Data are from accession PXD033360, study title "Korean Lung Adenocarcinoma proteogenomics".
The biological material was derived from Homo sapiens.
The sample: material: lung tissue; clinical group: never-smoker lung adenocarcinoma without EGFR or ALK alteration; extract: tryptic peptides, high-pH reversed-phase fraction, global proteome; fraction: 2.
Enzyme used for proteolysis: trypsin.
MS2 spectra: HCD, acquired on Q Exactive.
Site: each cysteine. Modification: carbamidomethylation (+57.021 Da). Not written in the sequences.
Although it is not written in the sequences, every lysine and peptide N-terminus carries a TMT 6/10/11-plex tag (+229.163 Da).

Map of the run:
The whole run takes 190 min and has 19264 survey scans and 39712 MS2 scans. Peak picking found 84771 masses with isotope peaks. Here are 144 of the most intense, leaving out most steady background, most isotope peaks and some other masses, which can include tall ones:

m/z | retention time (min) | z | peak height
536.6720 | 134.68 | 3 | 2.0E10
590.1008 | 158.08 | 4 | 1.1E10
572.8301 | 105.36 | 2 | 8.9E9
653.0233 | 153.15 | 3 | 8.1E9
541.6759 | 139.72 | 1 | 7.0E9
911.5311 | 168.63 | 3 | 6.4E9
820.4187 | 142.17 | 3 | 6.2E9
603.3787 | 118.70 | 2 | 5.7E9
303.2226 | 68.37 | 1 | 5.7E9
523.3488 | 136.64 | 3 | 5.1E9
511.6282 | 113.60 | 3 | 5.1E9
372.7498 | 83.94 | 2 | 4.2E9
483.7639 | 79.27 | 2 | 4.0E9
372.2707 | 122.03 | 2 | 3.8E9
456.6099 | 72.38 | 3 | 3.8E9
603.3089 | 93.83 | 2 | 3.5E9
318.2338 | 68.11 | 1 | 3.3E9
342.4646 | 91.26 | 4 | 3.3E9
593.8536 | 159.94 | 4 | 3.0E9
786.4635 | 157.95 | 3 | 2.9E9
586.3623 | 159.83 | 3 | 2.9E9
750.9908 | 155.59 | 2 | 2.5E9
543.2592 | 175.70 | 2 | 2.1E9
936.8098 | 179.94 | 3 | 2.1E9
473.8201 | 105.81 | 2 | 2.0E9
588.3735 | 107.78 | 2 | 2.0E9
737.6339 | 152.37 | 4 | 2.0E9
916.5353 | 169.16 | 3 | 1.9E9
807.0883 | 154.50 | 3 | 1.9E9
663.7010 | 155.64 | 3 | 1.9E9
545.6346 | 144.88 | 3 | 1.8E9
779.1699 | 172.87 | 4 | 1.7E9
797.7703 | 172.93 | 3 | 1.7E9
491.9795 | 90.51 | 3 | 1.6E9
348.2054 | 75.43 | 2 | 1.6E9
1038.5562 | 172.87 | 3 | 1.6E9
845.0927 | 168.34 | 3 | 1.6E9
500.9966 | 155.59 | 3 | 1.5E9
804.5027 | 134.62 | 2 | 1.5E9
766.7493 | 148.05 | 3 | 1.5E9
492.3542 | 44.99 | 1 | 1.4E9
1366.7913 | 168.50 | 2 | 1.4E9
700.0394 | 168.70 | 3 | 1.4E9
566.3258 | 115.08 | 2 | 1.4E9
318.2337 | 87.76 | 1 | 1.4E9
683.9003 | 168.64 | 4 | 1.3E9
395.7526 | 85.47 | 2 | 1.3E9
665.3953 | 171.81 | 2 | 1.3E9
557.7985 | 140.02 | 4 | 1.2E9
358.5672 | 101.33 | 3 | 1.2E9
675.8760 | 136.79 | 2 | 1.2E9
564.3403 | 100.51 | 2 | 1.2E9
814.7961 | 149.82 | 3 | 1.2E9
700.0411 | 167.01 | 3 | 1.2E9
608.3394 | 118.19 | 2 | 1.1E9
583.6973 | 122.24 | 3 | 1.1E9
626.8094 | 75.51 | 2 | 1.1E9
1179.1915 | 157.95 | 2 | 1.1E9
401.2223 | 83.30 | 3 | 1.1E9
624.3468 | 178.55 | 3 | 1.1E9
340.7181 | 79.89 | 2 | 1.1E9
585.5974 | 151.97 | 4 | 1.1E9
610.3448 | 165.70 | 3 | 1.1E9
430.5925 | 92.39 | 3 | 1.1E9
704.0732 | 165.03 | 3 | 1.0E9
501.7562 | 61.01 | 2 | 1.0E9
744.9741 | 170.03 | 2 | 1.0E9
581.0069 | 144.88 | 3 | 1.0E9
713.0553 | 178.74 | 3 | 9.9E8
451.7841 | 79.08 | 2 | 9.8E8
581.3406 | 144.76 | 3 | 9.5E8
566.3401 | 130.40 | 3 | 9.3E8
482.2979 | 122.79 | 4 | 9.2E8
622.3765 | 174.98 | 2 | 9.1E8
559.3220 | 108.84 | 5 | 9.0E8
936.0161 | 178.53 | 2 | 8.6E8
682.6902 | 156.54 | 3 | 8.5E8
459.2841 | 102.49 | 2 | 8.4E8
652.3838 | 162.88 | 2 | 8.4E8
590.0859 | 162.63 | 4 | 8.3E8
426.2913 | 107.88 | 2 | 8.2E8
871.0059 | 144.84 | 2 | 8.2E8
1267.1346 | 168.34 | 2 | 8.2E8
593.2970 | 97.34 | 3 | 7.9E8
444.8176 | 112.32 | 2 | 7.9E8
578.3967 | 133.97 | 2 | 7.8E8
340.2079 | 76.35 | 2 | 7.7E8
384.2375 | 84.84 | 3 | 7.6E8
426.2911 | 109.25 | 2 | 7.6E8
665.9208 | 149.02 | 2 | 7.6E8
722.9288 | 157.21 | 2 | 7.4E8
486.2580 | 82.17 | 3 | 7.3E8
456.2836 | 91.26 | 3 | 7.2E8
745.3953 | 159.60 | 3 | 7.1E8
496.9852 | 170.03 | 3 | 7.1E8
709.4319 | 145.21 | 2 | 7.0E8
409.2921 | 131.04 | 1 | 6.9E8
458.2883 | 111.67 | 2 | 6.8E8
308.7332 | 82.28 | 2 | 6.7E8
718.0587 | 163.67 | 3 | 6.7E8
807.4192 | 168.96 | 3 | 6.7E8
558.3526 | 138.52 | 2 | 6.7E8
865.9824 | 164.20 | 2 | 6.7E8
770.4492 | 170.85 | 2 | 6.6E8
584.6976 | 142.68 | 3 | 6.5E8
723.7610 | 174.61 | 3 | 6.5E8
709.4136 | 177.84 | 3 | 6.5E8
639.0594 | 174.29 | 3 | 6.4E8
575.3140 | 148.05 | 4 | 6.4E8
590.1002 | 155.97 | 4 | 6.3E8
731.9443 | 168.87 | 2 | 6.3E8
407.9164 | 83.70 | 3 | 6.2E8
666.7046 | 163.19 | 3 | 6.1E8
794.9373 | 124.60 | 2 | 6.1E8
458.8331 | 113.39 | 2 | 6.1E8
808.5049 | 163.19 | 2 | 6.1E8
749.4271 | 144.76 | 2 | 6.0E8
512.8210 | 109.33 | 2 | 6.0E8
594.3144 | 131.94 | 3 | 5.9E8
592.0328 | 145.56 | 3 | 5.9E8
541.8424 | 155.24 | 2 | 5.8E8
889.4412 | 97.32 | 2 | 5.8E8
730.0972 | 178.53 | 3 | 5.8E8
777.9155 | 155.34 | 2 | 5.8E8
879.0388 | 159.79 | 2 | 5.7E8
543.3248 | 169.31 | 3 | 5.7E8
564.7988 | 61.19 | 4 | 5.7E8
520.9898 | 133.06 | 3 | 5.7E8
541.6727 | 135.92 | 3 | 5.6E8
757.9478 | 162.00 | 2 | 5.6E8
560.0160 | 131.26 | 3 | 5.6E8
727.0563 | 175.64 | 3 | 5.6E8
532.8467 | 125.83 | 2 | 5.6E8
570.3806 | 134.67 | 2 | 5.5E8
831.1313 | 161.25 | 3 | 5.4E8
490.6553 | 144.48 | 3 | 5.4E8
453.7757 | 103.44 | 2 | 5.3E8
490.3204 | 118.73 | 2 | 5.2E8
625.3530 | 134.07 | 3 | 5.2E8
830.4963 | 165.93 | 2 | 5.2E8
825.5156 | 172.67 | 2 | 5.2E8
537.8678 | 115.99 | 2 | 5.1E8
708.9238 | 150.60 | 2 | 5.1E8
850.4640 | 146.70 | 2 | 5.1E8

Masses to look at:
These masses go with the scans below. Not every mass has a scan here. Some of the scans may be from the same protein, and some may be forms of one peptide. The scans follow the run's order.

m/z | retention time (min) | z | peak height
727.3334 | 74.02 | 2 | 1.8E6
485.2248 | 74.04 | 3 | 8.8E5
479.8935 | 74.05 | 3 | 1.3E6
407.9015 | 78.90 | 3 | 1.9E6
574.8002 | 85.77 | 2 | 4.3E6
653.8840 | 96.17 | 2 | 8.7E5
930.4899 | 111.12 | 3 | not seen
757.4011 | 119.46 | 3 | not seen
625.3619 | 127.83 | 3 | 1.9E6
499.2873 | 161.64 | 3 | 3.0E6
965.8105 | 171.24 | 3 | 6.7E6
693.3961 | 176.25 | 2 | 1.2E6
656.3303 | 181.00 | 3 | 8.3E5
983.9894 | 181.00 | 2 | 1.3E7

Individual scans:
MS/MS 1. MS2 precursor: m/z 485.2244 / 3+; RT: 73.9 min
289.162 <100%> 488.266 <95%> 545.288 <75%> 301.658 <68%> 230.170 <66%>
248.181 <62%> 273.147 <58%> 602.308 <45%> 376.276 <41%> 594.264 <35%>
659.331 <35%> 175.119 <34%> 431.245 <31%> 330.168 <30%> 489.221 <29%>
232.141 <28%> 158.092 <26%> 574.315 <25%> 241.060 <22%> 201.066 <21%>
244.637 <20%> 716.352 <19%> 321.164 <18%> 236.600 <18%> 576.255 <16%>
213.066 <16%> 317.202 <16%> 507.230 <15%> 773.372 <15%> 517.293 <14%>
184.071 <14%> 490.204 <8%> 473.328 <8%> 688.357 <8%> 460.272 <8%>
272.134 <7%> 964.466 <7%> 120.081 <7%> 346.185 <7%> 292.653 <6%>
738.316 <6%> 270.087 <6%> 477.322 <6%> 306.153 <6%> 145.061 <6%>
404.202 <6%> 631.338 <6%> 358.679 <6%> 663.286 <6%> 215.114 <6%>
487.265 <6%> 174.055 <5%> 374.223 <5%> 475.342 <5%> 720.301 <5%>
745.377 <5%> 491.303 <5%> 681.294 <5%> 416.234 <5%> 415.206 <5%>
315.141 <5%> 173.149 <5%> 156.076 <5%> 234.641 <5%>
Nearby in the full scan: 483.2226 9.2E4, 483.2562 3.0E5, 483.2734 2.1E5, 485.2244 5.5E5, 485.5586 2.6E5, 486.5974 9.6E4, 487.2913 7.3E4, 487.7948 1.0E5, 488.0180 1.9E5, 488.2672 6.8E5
What it could be:
1. SGGGGGGGGSSW[+31.9898]GGR | 90%
Fragment annotation:
- y1, 175.119
- y2, 232.141
- y3, 289.162
- y4, 507.230
- y5, 594.264
- y6, 681.294
- y7, 738.316
- b1, 317.202
- b2, 374.223
- b3, 431.245
- b4, 488.266
- b5, 545.288
- b6, 602.308
- b7, 659.331
- b8, 716.352
- b9, 773.372
- y1-NH3, 158.092
- y2-NH3, 215.114
- y3-NH3, 272.134
- y4-H2O, 489.221
- y4-NH3, 490.204
- y5-H2O, 576.255
- y6-H2O, 663.286
- y7-H2O, 720.301
- a4, 460.272
- a5, 517.293
- a6, 574.315
- a7, 631.338
- a8, 688.357
- a9, 745.377
- int(GS), 145.061
- intact tag, 230.170

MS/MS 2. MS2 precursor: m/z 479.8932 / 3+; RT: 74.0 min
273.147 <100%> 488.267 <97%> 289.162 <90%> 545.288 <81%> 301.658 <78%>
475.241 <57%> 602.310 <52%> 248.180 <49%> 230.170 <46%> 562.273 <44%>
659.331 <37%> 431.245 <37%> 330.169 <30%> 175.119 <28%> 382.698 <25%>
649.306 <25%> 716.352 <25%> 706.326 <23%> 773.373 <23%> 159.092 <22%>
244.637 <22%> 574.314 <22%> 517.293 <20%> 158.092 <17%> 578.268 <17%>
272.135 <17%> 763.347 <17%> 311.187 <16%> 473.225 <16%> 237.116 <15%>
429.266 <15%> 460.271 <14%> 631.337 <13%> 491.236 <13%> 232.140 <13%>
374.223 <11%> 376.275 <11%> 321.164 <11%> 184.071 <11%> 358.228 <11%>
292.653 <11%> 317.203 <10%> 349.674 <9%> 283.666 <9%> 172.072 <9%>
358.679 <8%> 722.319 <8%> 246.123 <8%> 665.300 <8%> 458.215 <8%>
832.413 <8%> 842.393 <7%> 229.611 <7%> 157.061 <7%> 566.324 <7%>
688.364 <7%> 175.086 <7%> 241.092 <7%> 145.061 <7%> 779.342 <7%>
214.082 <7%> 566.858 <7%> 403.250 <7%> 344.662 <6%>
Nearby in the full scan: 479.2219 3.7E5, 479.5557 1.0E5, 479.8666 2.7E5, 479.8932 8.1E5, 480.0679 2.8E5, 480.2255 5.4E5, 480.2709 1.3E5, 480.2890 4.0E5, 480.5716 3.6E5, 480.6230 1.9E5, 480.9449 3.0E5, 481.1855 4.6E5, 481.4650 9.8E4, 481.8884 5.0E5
Compared with scan 1, this peptide measures about 15.99 Da lighter. Shared peaks include scan 1's b5, b6, b7, b8, b9, y1, y2 and y3. Shifted by that mass: scan 1's y4 to 491.236, y5 to 578.268, y6 to 665.300, y7 to 722.319.
What it could be:
1. SGGGGGGGGSSW[+15.9949]GGR | 80%
2. another sequence or form | 20%
Fragment annotation:
- y1, 175.119
- y2, 232.140
- y3, 289.162
- y4, 491.236
- y4^2+, 246.123
- y5, 578.268
- y6, 665.300
- y7, 722.319
- y8, 779.342
- b1, 317.203
- b2, 374.223
- b3, 431.245
- b4, 488.267
- b5, 545.288
- b6, 602.310
- b7, 659.331
- b8, 716.352
- b9, 773.373
- y1-NH3, 158.092
- y3-NH3, 272.135
- y4-H2O, 473.225
- b10-H2O, 842.393
- a3, 403.250
- a4, 460.271
- a5, 517.293
- a6, 574.314
- a7, 631.337
- int(GS), 145.061
- int(GGG), 172.072
- W immonium, 159.092
- intact tag, 230.170

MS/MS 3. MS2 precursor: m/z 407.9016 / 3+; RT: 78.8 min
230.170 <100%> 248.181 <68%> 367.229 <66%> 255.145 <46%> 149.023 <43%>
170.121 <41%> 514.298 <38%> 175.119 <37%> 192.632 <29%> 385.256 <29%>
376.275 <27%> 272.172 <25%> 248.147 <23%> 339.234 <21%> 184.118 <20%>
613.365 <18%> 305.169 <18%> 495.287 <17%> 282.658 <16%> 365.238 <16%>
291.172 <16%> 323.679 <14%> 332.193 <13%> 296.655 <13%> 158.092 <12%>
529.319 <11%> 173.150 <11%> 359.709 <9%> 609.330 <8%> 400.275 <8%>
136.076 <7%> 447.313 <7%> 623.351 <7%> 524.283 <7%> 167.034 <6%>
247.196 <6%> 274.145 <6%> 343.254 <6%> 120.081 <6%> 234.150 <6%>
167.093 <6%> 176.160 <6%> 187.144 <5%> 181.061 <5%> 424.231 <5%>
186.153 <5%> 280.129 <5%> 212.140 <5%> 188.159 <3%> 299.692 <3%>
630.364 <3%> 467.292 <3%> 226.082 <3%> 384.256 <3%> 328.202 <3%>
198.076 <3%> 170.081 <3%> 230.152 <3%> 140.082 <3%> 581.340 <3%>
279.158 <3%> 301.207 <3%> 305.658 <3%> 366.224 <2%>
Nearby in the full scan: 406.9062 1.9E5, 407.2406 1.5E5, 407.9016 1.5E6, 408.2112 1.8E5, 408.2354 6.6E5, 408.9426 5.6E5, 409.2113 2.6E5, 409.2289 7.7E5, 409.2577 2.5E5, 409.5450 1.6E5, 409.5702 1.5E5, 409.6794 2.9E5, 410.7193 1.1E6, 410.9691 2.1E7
What it could be:
1. HQNVQ[+0.9840]LPR | 99%
Fragment annotation:
- y1, 175.119
- y2, 272.172
- y3, 385.256
- y4, 514.298
- y5, 613.365
- b1, 367.229
- b1^2+, 184.118
- b2, 495.287
- b2^2+, 248.147
- b3, 609.330
- b3^2+, 305.169
- y1-NH3, 158.092
- y2-NH3, 255.145
- b3-NH3^2+, 296.655
- a1, 339.234
- a2, 467.292
- a3, 581.340
- intact tag, 230.170

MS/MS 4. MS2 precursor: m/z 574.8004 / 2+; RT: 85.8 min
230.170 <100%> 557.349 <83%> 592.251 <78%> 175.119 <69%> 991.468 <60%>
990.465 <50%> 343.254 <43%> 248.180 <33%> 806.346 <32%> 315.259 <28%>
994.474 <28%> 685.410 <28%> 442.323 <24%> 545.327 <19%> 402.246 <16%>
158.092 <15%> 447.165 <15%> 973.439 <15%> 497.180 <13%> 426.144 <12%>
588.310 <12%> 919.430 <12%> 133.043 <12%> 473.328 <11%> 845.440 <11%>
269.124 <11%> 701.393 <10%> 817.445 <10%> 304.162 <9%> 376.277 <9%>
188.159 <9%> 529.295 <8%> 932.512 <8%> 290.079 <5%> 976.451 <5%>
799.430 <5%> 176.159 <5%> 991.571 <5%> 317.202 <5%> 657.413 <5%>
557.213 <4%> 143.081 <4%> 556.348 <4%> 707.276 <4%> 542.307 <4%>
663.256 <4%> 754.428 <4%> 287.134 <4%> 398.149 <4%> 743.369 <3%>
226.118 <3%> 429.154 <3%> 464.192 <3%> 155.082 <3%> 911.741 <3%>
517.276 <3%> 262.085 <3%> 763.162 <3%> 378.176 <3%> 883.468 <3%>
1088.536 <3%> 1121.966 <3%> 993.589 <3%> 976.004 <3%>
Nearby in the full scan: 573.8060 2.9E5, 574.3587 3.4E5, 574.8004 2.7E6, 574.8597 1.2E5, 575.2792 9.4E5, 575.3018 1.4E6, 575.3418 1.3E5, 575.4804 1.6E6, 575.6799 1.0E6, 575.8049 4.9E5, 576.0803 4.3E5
What it could be:
1. IVDQCER | 99%
Fragment annotation:
- y1, 175.119
- y2, 304.162
- y3, 464.192
- y4, 592.251
- y5, 707.276
- y6, 806.346
- b1, 343.254
- b2, 442.323
- b3, 557.349
- b4, 685.410
- b5, 845.440
- y1-NH3, 158.092
- y2-NH3, 287.134
- y3-NH3, 447.165
- a1, 315.259
- a4, 657.413
- a5, 817.445
- int(CE-CO), 262.085
- int(CE), 290.079
- C(cam) immonium, 133.043
- intact tag, 230.170

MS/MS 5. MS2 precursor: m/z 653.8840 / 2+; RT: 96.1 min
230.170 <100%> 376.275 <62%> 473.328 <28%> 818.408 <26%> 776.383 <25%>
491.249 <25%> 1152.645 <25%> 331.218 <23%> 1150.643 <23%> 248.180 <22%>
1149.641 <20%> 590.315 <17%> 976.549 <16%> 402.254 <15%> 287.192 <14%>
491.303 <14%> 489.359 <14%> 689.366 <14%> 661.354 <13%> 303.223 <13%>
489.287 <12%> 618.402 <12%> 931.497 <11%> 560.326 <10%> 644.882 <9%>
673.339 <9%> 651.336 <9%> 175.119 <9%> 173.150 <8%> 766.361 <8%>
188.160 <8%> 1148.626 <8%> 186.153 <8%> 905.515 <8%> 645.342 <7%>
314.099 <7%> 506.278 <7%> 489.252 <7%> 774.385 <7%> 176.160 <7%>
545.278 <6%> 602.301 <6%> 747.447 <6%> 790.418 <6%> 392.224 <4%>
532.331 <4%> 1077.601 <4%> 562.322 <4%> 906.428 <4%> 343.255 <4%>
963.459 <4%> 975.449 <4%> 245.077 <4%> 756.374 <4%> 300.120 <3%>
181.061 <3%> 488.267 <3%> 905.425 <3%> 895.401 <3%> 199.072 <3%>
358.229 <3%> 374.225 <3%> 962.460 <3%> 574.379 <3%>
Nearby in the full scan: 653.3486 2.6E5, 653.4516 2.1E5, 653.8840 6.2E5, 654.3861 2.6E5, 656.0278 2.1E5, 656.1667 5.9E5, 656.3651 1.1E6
What it could be:
1. TASAEEIK | 99%
Fragment annotation:
- y1, 376.275
- y2, 489.359
- y3, 618.402
- y4, 747.447
- y4^2+, 374.225
- y6, 905.515
- y7, 976.549
- b1, 331.218
- b2, 402.254
- b3, 489.287
- b4, 560.326
- b5, 689.366
- b6, 818.408
- b7, 931.497
- a1, 303.223
- a4, 532.331
- a6, 790.418
- precursor-H2O^2+, 644.882
- intact tag, 230.170

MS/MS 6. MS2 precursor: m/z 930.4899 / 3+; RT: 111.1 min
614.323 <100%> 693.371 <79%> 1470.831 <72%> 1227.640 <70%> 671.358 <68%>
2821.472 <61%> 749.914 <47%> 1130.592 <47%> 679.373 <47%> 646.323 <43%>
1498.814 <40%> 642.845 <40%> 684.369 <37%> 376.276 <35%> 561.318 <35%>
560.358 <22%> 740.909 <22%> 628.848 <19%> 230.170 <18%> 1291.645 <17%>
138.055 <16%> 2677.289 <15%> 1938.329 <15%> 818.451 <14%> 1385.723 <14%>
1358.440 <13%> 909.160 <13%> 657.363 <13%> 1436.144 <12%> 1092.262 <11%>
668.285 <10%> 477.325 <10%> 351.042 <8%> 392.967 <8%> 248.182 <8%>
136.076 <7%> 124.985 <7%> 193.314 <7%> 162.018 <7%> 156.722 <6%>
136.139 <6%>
What it could be:
1. GQPREPQVYTLPPSQEEM[+15.9949]TK | 90%
Fragment annotation:
- y1, 376.276
- y2, 477.325
- y9, 1291.645
- y9^2+, 646.323
- b8^2+, 561.318
- b9^2+, 642.845
- b10, 1385.723
- b10^2+, 693.371
- b11, 1498.814
- b11^2+, 749.914
- y3-CH4SO, 560.358
- y5-CH4SO, 818.451
- y9-CH4SO, 1227.640
- y9-CH4SO^2+, 614.323
- y17-H2O^2+, 1130.592
- b10-H2O^2+, 684.369
- b11-H2O^2+, 740.909
- a11, 1470.831
- precursor-CH4SO^3+, 909.160
- int(PPSQEE), 668.285
- Y immonium, 136.076
- intact tag, 230.170

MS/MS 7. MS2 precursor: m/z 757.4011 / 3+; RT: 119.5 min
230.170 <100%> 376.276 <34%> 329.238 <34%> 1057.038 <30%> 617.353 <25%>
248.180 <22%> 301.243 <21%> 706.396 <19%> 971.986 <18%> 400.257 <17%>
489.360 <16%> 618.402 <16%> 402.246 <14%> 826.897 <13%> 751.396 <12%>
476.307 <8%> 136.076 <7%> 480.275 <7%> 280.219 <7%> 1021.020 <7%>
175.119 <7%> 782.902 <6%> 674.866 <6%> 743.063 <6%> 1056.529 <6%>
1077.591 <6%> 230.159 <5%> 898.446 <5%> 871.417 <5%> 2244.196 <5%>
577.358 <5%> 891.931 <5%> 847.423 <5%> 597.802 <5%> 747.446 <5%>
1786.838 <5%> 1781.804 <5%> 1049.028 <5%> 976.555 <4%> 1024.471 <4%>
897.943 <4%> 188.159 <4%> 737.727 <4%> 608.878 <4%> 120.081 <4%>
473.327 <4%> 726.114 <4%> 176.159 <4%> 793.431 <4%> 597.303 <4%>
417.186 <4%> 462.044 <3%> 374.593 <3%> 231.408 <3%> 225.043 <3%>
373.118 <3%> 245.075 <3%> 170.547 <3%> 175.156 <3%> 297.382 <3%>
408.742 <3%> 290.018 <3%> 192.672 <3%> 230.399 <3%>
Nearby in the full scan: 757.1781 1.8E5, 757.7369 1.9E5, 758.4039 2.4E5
Relative to scan 5, the neutral mass is about 963.43 Da heavier. Shared peaks include scan 5's y1, y2, y3, y4 and y7.
What it could be:
1. VFTESEDRTASAEEIK | 99%
Fragment annotation:
- y1, 376.276
- y2, 489.360
- y3, 618.402
- y4, 747.446
- y7, 976.555
- y8, 1077.591
- y9^2+, 617.353
- y10^2+, 674.866
- y12^2+, 782.902
- y13^2+, 847.423
- y14^2+, 897.943
- b1, 329.238
- b2, 476.307
- b3, 577.358
- b4, 706.396
- b5, 793.431
- b8^2+, 597.303
- b13^2+, 826.897
- a1, 301.243
- precursor-H2O^3+, 751.396
- int(ED), 245.075
- F immonium, 120.081
- intact tag, 230.170
- b8^2+ isotope, 597.802
- y14^2+ isotope, 898.446

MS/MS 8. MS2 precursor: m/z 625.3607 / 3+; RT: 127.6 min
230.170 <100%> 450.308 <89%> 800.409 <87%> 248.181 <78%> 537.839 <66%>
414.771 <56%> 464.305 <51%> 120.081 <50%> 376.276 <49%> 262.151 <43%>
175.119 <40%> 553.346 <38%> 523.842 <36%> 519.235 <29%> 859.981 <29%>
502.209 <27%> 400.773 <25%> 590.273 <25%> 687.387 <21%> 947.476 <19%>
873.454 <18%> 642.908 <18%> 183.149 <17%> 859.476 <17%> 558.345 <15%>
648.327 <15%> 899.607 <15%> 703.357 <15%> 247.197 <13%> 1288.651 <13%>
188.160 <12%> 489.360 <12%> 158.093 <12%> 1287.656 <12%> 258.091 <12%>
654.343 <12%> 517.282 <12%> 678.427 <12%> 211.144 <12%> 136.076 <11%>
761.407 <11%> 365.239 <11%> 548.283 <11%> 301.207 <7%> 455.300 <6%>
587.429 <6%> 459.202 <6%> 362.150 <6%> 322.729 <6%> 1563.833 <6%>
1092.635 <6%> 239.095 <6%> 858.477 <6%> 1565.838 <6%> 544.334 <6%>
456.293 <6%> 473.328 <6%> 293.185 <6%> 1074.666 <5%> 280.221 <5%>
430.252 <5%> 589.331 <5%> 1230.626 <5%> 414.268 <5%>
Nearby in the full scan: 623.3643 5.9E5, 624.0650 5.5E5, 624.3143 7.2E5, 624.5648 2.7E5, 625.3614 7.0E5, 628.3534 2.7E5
What it could be:
1. KGPSVFPLAPCSR | 99%
Fragment annotation:
- y1, 175.119
- y2, 262.151
- y4, 519.235
- y5, 590.273
- y6, 703.357
- y7, 800.409
- y8, 947.476
- y11, 1230.626
- y12, 1287.656
- b1, 587.429
- b2^2+, 322.729
- b4^2+, 414.771
- b5^2+, 464.305
- b6, 1074.666
- b6^2+, 537.839
- b8^2+, 642.908
- b9^2+, 678.427
- y1-NH3, 158.093
- y4-NH3, 502.209
- b5-H2O^2+, 455.300
- int(PL-CO), 183.149
- int(PL), 211.144
- int(PC), 258.091
- F immonium, 120.081
- intact tag, 230.170
- y12 isotope, 1288.651

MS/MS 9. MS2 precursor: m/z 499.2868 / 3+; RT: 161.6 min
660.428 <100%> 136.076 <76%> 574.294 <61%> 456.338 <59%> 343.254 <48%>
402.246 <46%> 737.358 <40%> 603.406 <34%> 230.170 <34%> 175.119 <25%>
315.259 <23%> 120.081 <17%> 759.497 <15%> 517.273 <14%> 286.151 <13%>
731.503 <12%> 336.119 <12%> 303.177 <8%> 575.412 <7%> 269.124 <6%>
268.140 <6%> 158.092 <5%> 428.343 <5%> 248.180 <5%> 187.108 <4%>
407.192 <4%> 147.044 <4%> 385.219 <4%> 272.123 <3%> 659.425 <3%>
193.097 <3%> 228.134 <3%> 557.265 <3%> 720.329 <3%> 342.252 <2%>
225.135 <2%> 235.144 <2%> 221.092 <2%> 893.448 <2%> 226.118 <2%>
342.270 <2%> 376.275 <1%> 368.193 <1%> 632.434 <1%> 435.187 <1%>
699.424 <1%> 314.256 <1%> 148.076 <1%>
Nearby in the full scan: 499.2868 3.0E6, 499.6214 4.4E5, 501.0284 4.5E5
What it could be:
1. ILFGVYGDVQR | 99%
Fragment annotation:
- y1, 175.119
- y2, 303.177
- y3, 402.246
- y4, 517.273
- y5, 574.294
- y6, 737.358
- y8, 893.448
- b1, 343.254
- b2, 456.338
- b3, 603.406
- b4, 660.428
- b5, 759.497
- y1-NH3, 158.092
- y2-NH3, 286.151
- y3-NH3, 385.219
- y5-NH3, 557.265
- y6-NH3, 720.329
- a1, 315.259
- a2, 428.343
- a3, 575.412
- a4, 632.434
- a5, 731.503
- int(YG-CO), 193.097
- int(YG), 221.092
- int(VQ), 228.134
- int(GDV), 272.123
- int(YGD), 336.119
- int(VYGD), 435.187
- F immonium, 120.081
- Y immonium, 136.076
- intact tag, 230.170

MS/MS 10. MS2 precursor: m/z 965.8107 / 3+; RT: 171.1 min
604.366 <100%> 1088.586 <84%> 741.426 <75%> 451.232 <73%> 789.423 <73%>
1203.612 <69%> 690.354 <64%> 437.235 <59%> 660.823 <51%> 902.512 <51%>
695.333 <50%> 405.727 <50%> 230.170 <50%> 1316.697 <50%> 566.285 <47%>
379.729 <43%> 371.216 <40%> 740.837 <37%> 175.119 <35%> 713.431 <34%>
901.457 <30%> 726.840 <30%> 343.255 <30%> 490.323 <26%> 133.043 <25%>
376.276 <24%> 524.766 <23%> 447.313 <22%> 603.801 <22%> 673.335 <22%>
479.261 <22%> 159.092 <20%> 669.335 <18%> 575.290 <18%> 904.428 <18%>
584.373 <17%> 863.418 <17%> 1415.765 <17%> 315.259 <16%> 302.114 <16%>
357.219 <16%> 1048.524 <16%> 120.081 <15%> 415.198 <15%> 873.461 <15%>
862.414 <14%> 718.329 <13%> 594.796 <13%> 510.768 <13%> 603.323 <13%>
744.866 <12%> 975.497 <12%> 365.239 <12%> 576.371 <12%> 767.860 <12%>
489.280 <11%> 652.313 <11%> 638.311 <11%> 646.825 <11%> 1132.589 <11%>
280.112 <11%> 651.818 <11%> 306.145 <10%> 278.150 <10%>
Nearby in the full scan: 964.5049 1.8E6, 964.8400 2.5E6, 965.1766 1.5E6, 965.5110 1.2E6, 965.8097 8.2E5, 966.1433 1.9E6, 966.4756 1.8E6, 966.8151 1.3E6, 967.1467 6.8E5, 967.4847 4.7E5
What it could be:
1. IFNHCFTGNCVIDWLVSNQSVR | 99%
Fragment annotation:
- y1, 175.119
- y4, 489.280
- y5, 603.323
- y6, 690.354
- y7, 789.423
- y8, 902.512
- y9, 1088.586
- y10, 1203.612
- y11, 1316.697
- y12, 1415.765
- b1, 343.255
- b2, 490.323
- b3, 604.366
- b4, 741.426
- b4^2+, 371.216
- b5, 901.457
- b5^2+, 451.232
- b6, 1048.524
- b6^2+, 524.766
- b7^2+, 575.290
- b8^2+, 603.801
- b9^2+, 660.823
- b10^2+, 740.837
- b13^2+, 904.428
- b7-H2O^2+, 566.285
- b8-H2O^2+, 594.796
- b9-H2O^2+, 651.818
- b9-NH3^2+, 652.313
- a1, 315.259
- a3, 576.371
- a4, 713.431
- a5, 873.461
- int(DW), 302.114
- int(FTG), 306.145
- int(IDW), 415.198
- F immonium, 120.081
- C(cam) immonium, 133.043
- W immonium, 159.092
- intact tag, 230.170

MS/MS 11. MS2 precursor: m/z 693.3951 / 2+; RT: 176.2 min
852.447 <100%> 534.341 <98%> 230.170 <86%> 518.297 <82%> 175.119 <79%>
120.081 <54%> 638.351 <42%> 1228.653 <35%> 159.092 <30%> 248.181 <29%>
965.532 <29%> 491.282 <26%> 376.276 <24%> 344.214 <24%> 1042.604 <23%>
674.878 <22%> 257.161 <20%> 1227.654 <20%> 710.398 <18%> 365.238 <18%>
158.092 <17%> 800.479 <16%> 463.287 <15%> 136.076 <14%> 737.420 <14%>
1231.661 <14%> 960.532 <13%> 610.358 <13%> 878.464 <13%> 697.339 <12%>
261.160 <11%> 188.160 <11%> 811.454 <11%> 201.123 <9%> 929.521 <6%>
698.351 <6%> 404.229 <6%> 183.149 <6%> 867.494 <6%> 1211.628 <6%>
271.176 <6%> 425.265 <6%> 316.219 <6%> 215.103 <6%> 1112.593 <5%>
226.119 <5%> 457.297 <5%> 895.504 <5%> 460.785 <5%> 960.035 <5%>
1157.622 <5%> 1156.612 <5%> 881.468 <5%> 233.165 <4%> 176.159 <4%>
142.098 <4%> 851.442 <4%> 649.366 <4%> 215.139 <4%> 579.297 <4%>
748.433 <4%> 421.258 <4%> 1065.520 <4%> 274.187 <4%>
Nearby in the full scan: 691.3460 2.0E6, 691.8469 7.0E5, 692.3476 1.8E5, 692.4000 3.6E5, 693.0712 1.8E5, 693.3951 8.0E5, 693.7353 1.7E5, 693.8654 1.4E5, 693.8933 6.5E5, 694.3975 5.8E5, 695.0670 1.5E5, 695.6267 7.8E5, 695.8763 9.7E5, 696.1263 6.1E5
What it could be:
1. GGFFVDLFVR | 99%
Fragment annotation:
- y1, 175.119
- y2, 274.187
- y3, 421.258
- y4, 534.341
- y5, 649.366
- y6, 748.433
- y7, 895.504
- b2, 344.214
- b3, 491.282
- b4, 638.351
- b5, 737.420
- b6, 852.447
- b7, 965.532
- b8, 1112.593
- y1-NH3, 158.092
- y2-NH3, 257.161
- y3-NH3, 404.229
- a2, 316.219
- a3, 463.287
- a4, 610.358
- int(VD), 215.103
- int(LF-CO), 233.165
- int(LF), 261.160
- F immonium, 120.081
- intact tag, 230.170

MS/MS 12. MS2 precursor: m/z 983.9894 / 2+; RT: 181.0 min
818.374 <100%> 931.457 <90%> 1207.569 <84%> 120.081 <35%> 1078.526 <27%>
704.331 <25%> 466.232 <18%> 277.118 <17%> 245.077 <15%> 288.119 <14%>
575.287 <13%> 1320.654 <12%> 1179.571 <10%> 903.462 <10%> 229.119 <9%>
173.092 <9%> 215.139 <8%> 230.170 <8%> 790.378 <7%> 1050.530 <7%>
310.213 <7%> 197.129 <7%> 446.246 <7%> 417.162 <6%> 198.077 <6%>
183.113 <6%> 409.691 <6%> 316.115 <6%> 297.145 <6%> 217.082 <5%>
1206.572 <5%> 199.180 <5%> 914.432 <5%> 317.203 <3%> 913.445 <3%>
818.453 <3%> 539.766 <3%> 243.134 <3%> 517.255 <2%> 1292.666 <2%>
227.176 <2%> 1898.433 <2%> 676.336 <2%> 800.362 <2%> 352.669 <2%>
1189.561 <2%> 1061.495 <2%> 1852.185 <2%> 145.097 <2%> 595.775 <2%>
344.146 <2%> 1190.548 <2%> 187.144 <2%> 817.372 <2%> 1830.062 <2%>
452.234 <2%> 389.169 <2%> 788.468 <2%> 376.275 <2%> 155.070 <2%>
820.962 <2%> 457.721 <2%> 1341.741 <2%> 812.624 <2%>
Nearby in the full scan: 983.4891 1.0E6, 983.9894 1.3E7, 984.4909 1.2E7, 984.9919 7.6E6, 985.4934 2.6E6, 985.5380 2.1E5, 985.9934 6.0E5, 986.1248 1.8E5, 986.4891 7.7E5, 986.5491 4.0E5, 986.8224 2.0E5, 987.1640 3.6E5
What it could be:
1. SEEENLFEIITADEV | 99%
Fragment annotation:
- b1, 317.203
- b2, 446.246
- b3, 575.287
- b4, 704.331
- b5, 818.374
- b6, 931.457
- b7, 1078.526
- b8, 1207.569
- b9, 1320.654
- y2-H2O, 229.119
- y3-H2O, 344.146
- b5-H2O, 800.362
- b6-H2O, 913.445
- b6-NH3, 914.432
- b7-NH3, 1061.495
- b8-H2O, 1189.561
- b8-NH3, 1190.548
- a4, 676.336
- a5, 790.378
- a6, 903.462
- a7, 1050.530
- a8, 1179.571
- a9, 1292.666
- int(TA-CO), 145.097
- int(TA), 173.092
- int(IT-CO), 187.144
- int(IT-H2O), 197.129
- int(II-CO), 199.180
- int(IT), 215.139
- int(DE-CO), 217.082
- int(II), 227.176
- int(EI), 243.134
- int(DE), 245.077
- int(FE), 277.118
- int(TAD), 288.119
- int(ADE), 316.115
- int(TADE), 417.162
- F immonium, 120.081
- intact tag, 230.170

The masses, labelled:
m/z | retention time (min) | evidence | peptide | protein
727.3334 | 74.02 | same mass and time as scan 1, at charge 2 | SGGGGGGGGSSW[+31.9898]GGR | HNRNPA0
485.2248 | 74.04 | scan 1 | SGGGGGGGGSSW[+31.9898]GGR | HNRNPA0
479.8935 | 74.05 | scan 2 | SGGGGGGGGSSW[+15.9949]GGR (uncertain) | HNRNPA0, if the peptide is right
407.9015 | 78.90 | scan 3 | HQNVQ[+0.9840]LPR | PTBP1
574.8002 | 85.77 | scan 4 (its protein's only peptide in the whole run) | IVDQCER | BSPRY (rests on one peptide)
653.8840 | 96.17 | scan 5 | TASAEEIK | PLAA
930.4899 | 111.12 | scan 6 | GQPREPQVYTLPPSQEEM[+15.9949]TK | IGHG4
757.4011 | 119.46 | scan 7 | VFTESEDRTASAEEIK | PLAA
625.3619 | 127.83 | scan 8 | KGPSVFPLAPCSR | IGHG4 (or a close relative)
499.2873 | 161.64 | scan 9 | ILFGVYGDVQR | PTBP1
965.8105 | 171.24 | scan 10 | IFNHCFTGNCVIDWLVSNQSVR | PLEK
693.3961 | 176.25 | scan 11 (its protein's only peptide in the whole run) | GGFFVDLFVR | NAA20 (rests on one peptide)
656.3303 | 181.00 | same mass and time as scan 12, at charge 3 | SEEENLFEIITADEV | PLEK
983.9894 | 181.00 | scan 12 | SEEENLFEIITADEV | PLEK

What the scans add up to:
- Scans 3 and 9: 2 peptides of Polypyrimidine tract-binding protein 1 (PTBP1, P26599). These scans cover residues 382-392 and 437-444 of its 557 residues.
- Scans 5 and 7: 2 peptides of Phospholipase A-2-activating protein (PLAA, Q9Y263). These scans cover residues 296-311 of its 795 residues.
- Scans 6 and 8: 2 peptides of Immunoglobulin heavy constant gamma 4 (IGHG4, P01861). These scans cover residues 4-16 and 221-240 of its 396 residues. 1 of the peptides could also come from a close relative.
- Scans 10 and 12: 2 peptides of Pleckstrin (PLEK, P08567). These scans cover residues 151-172 and 309-323 of its 350 residues.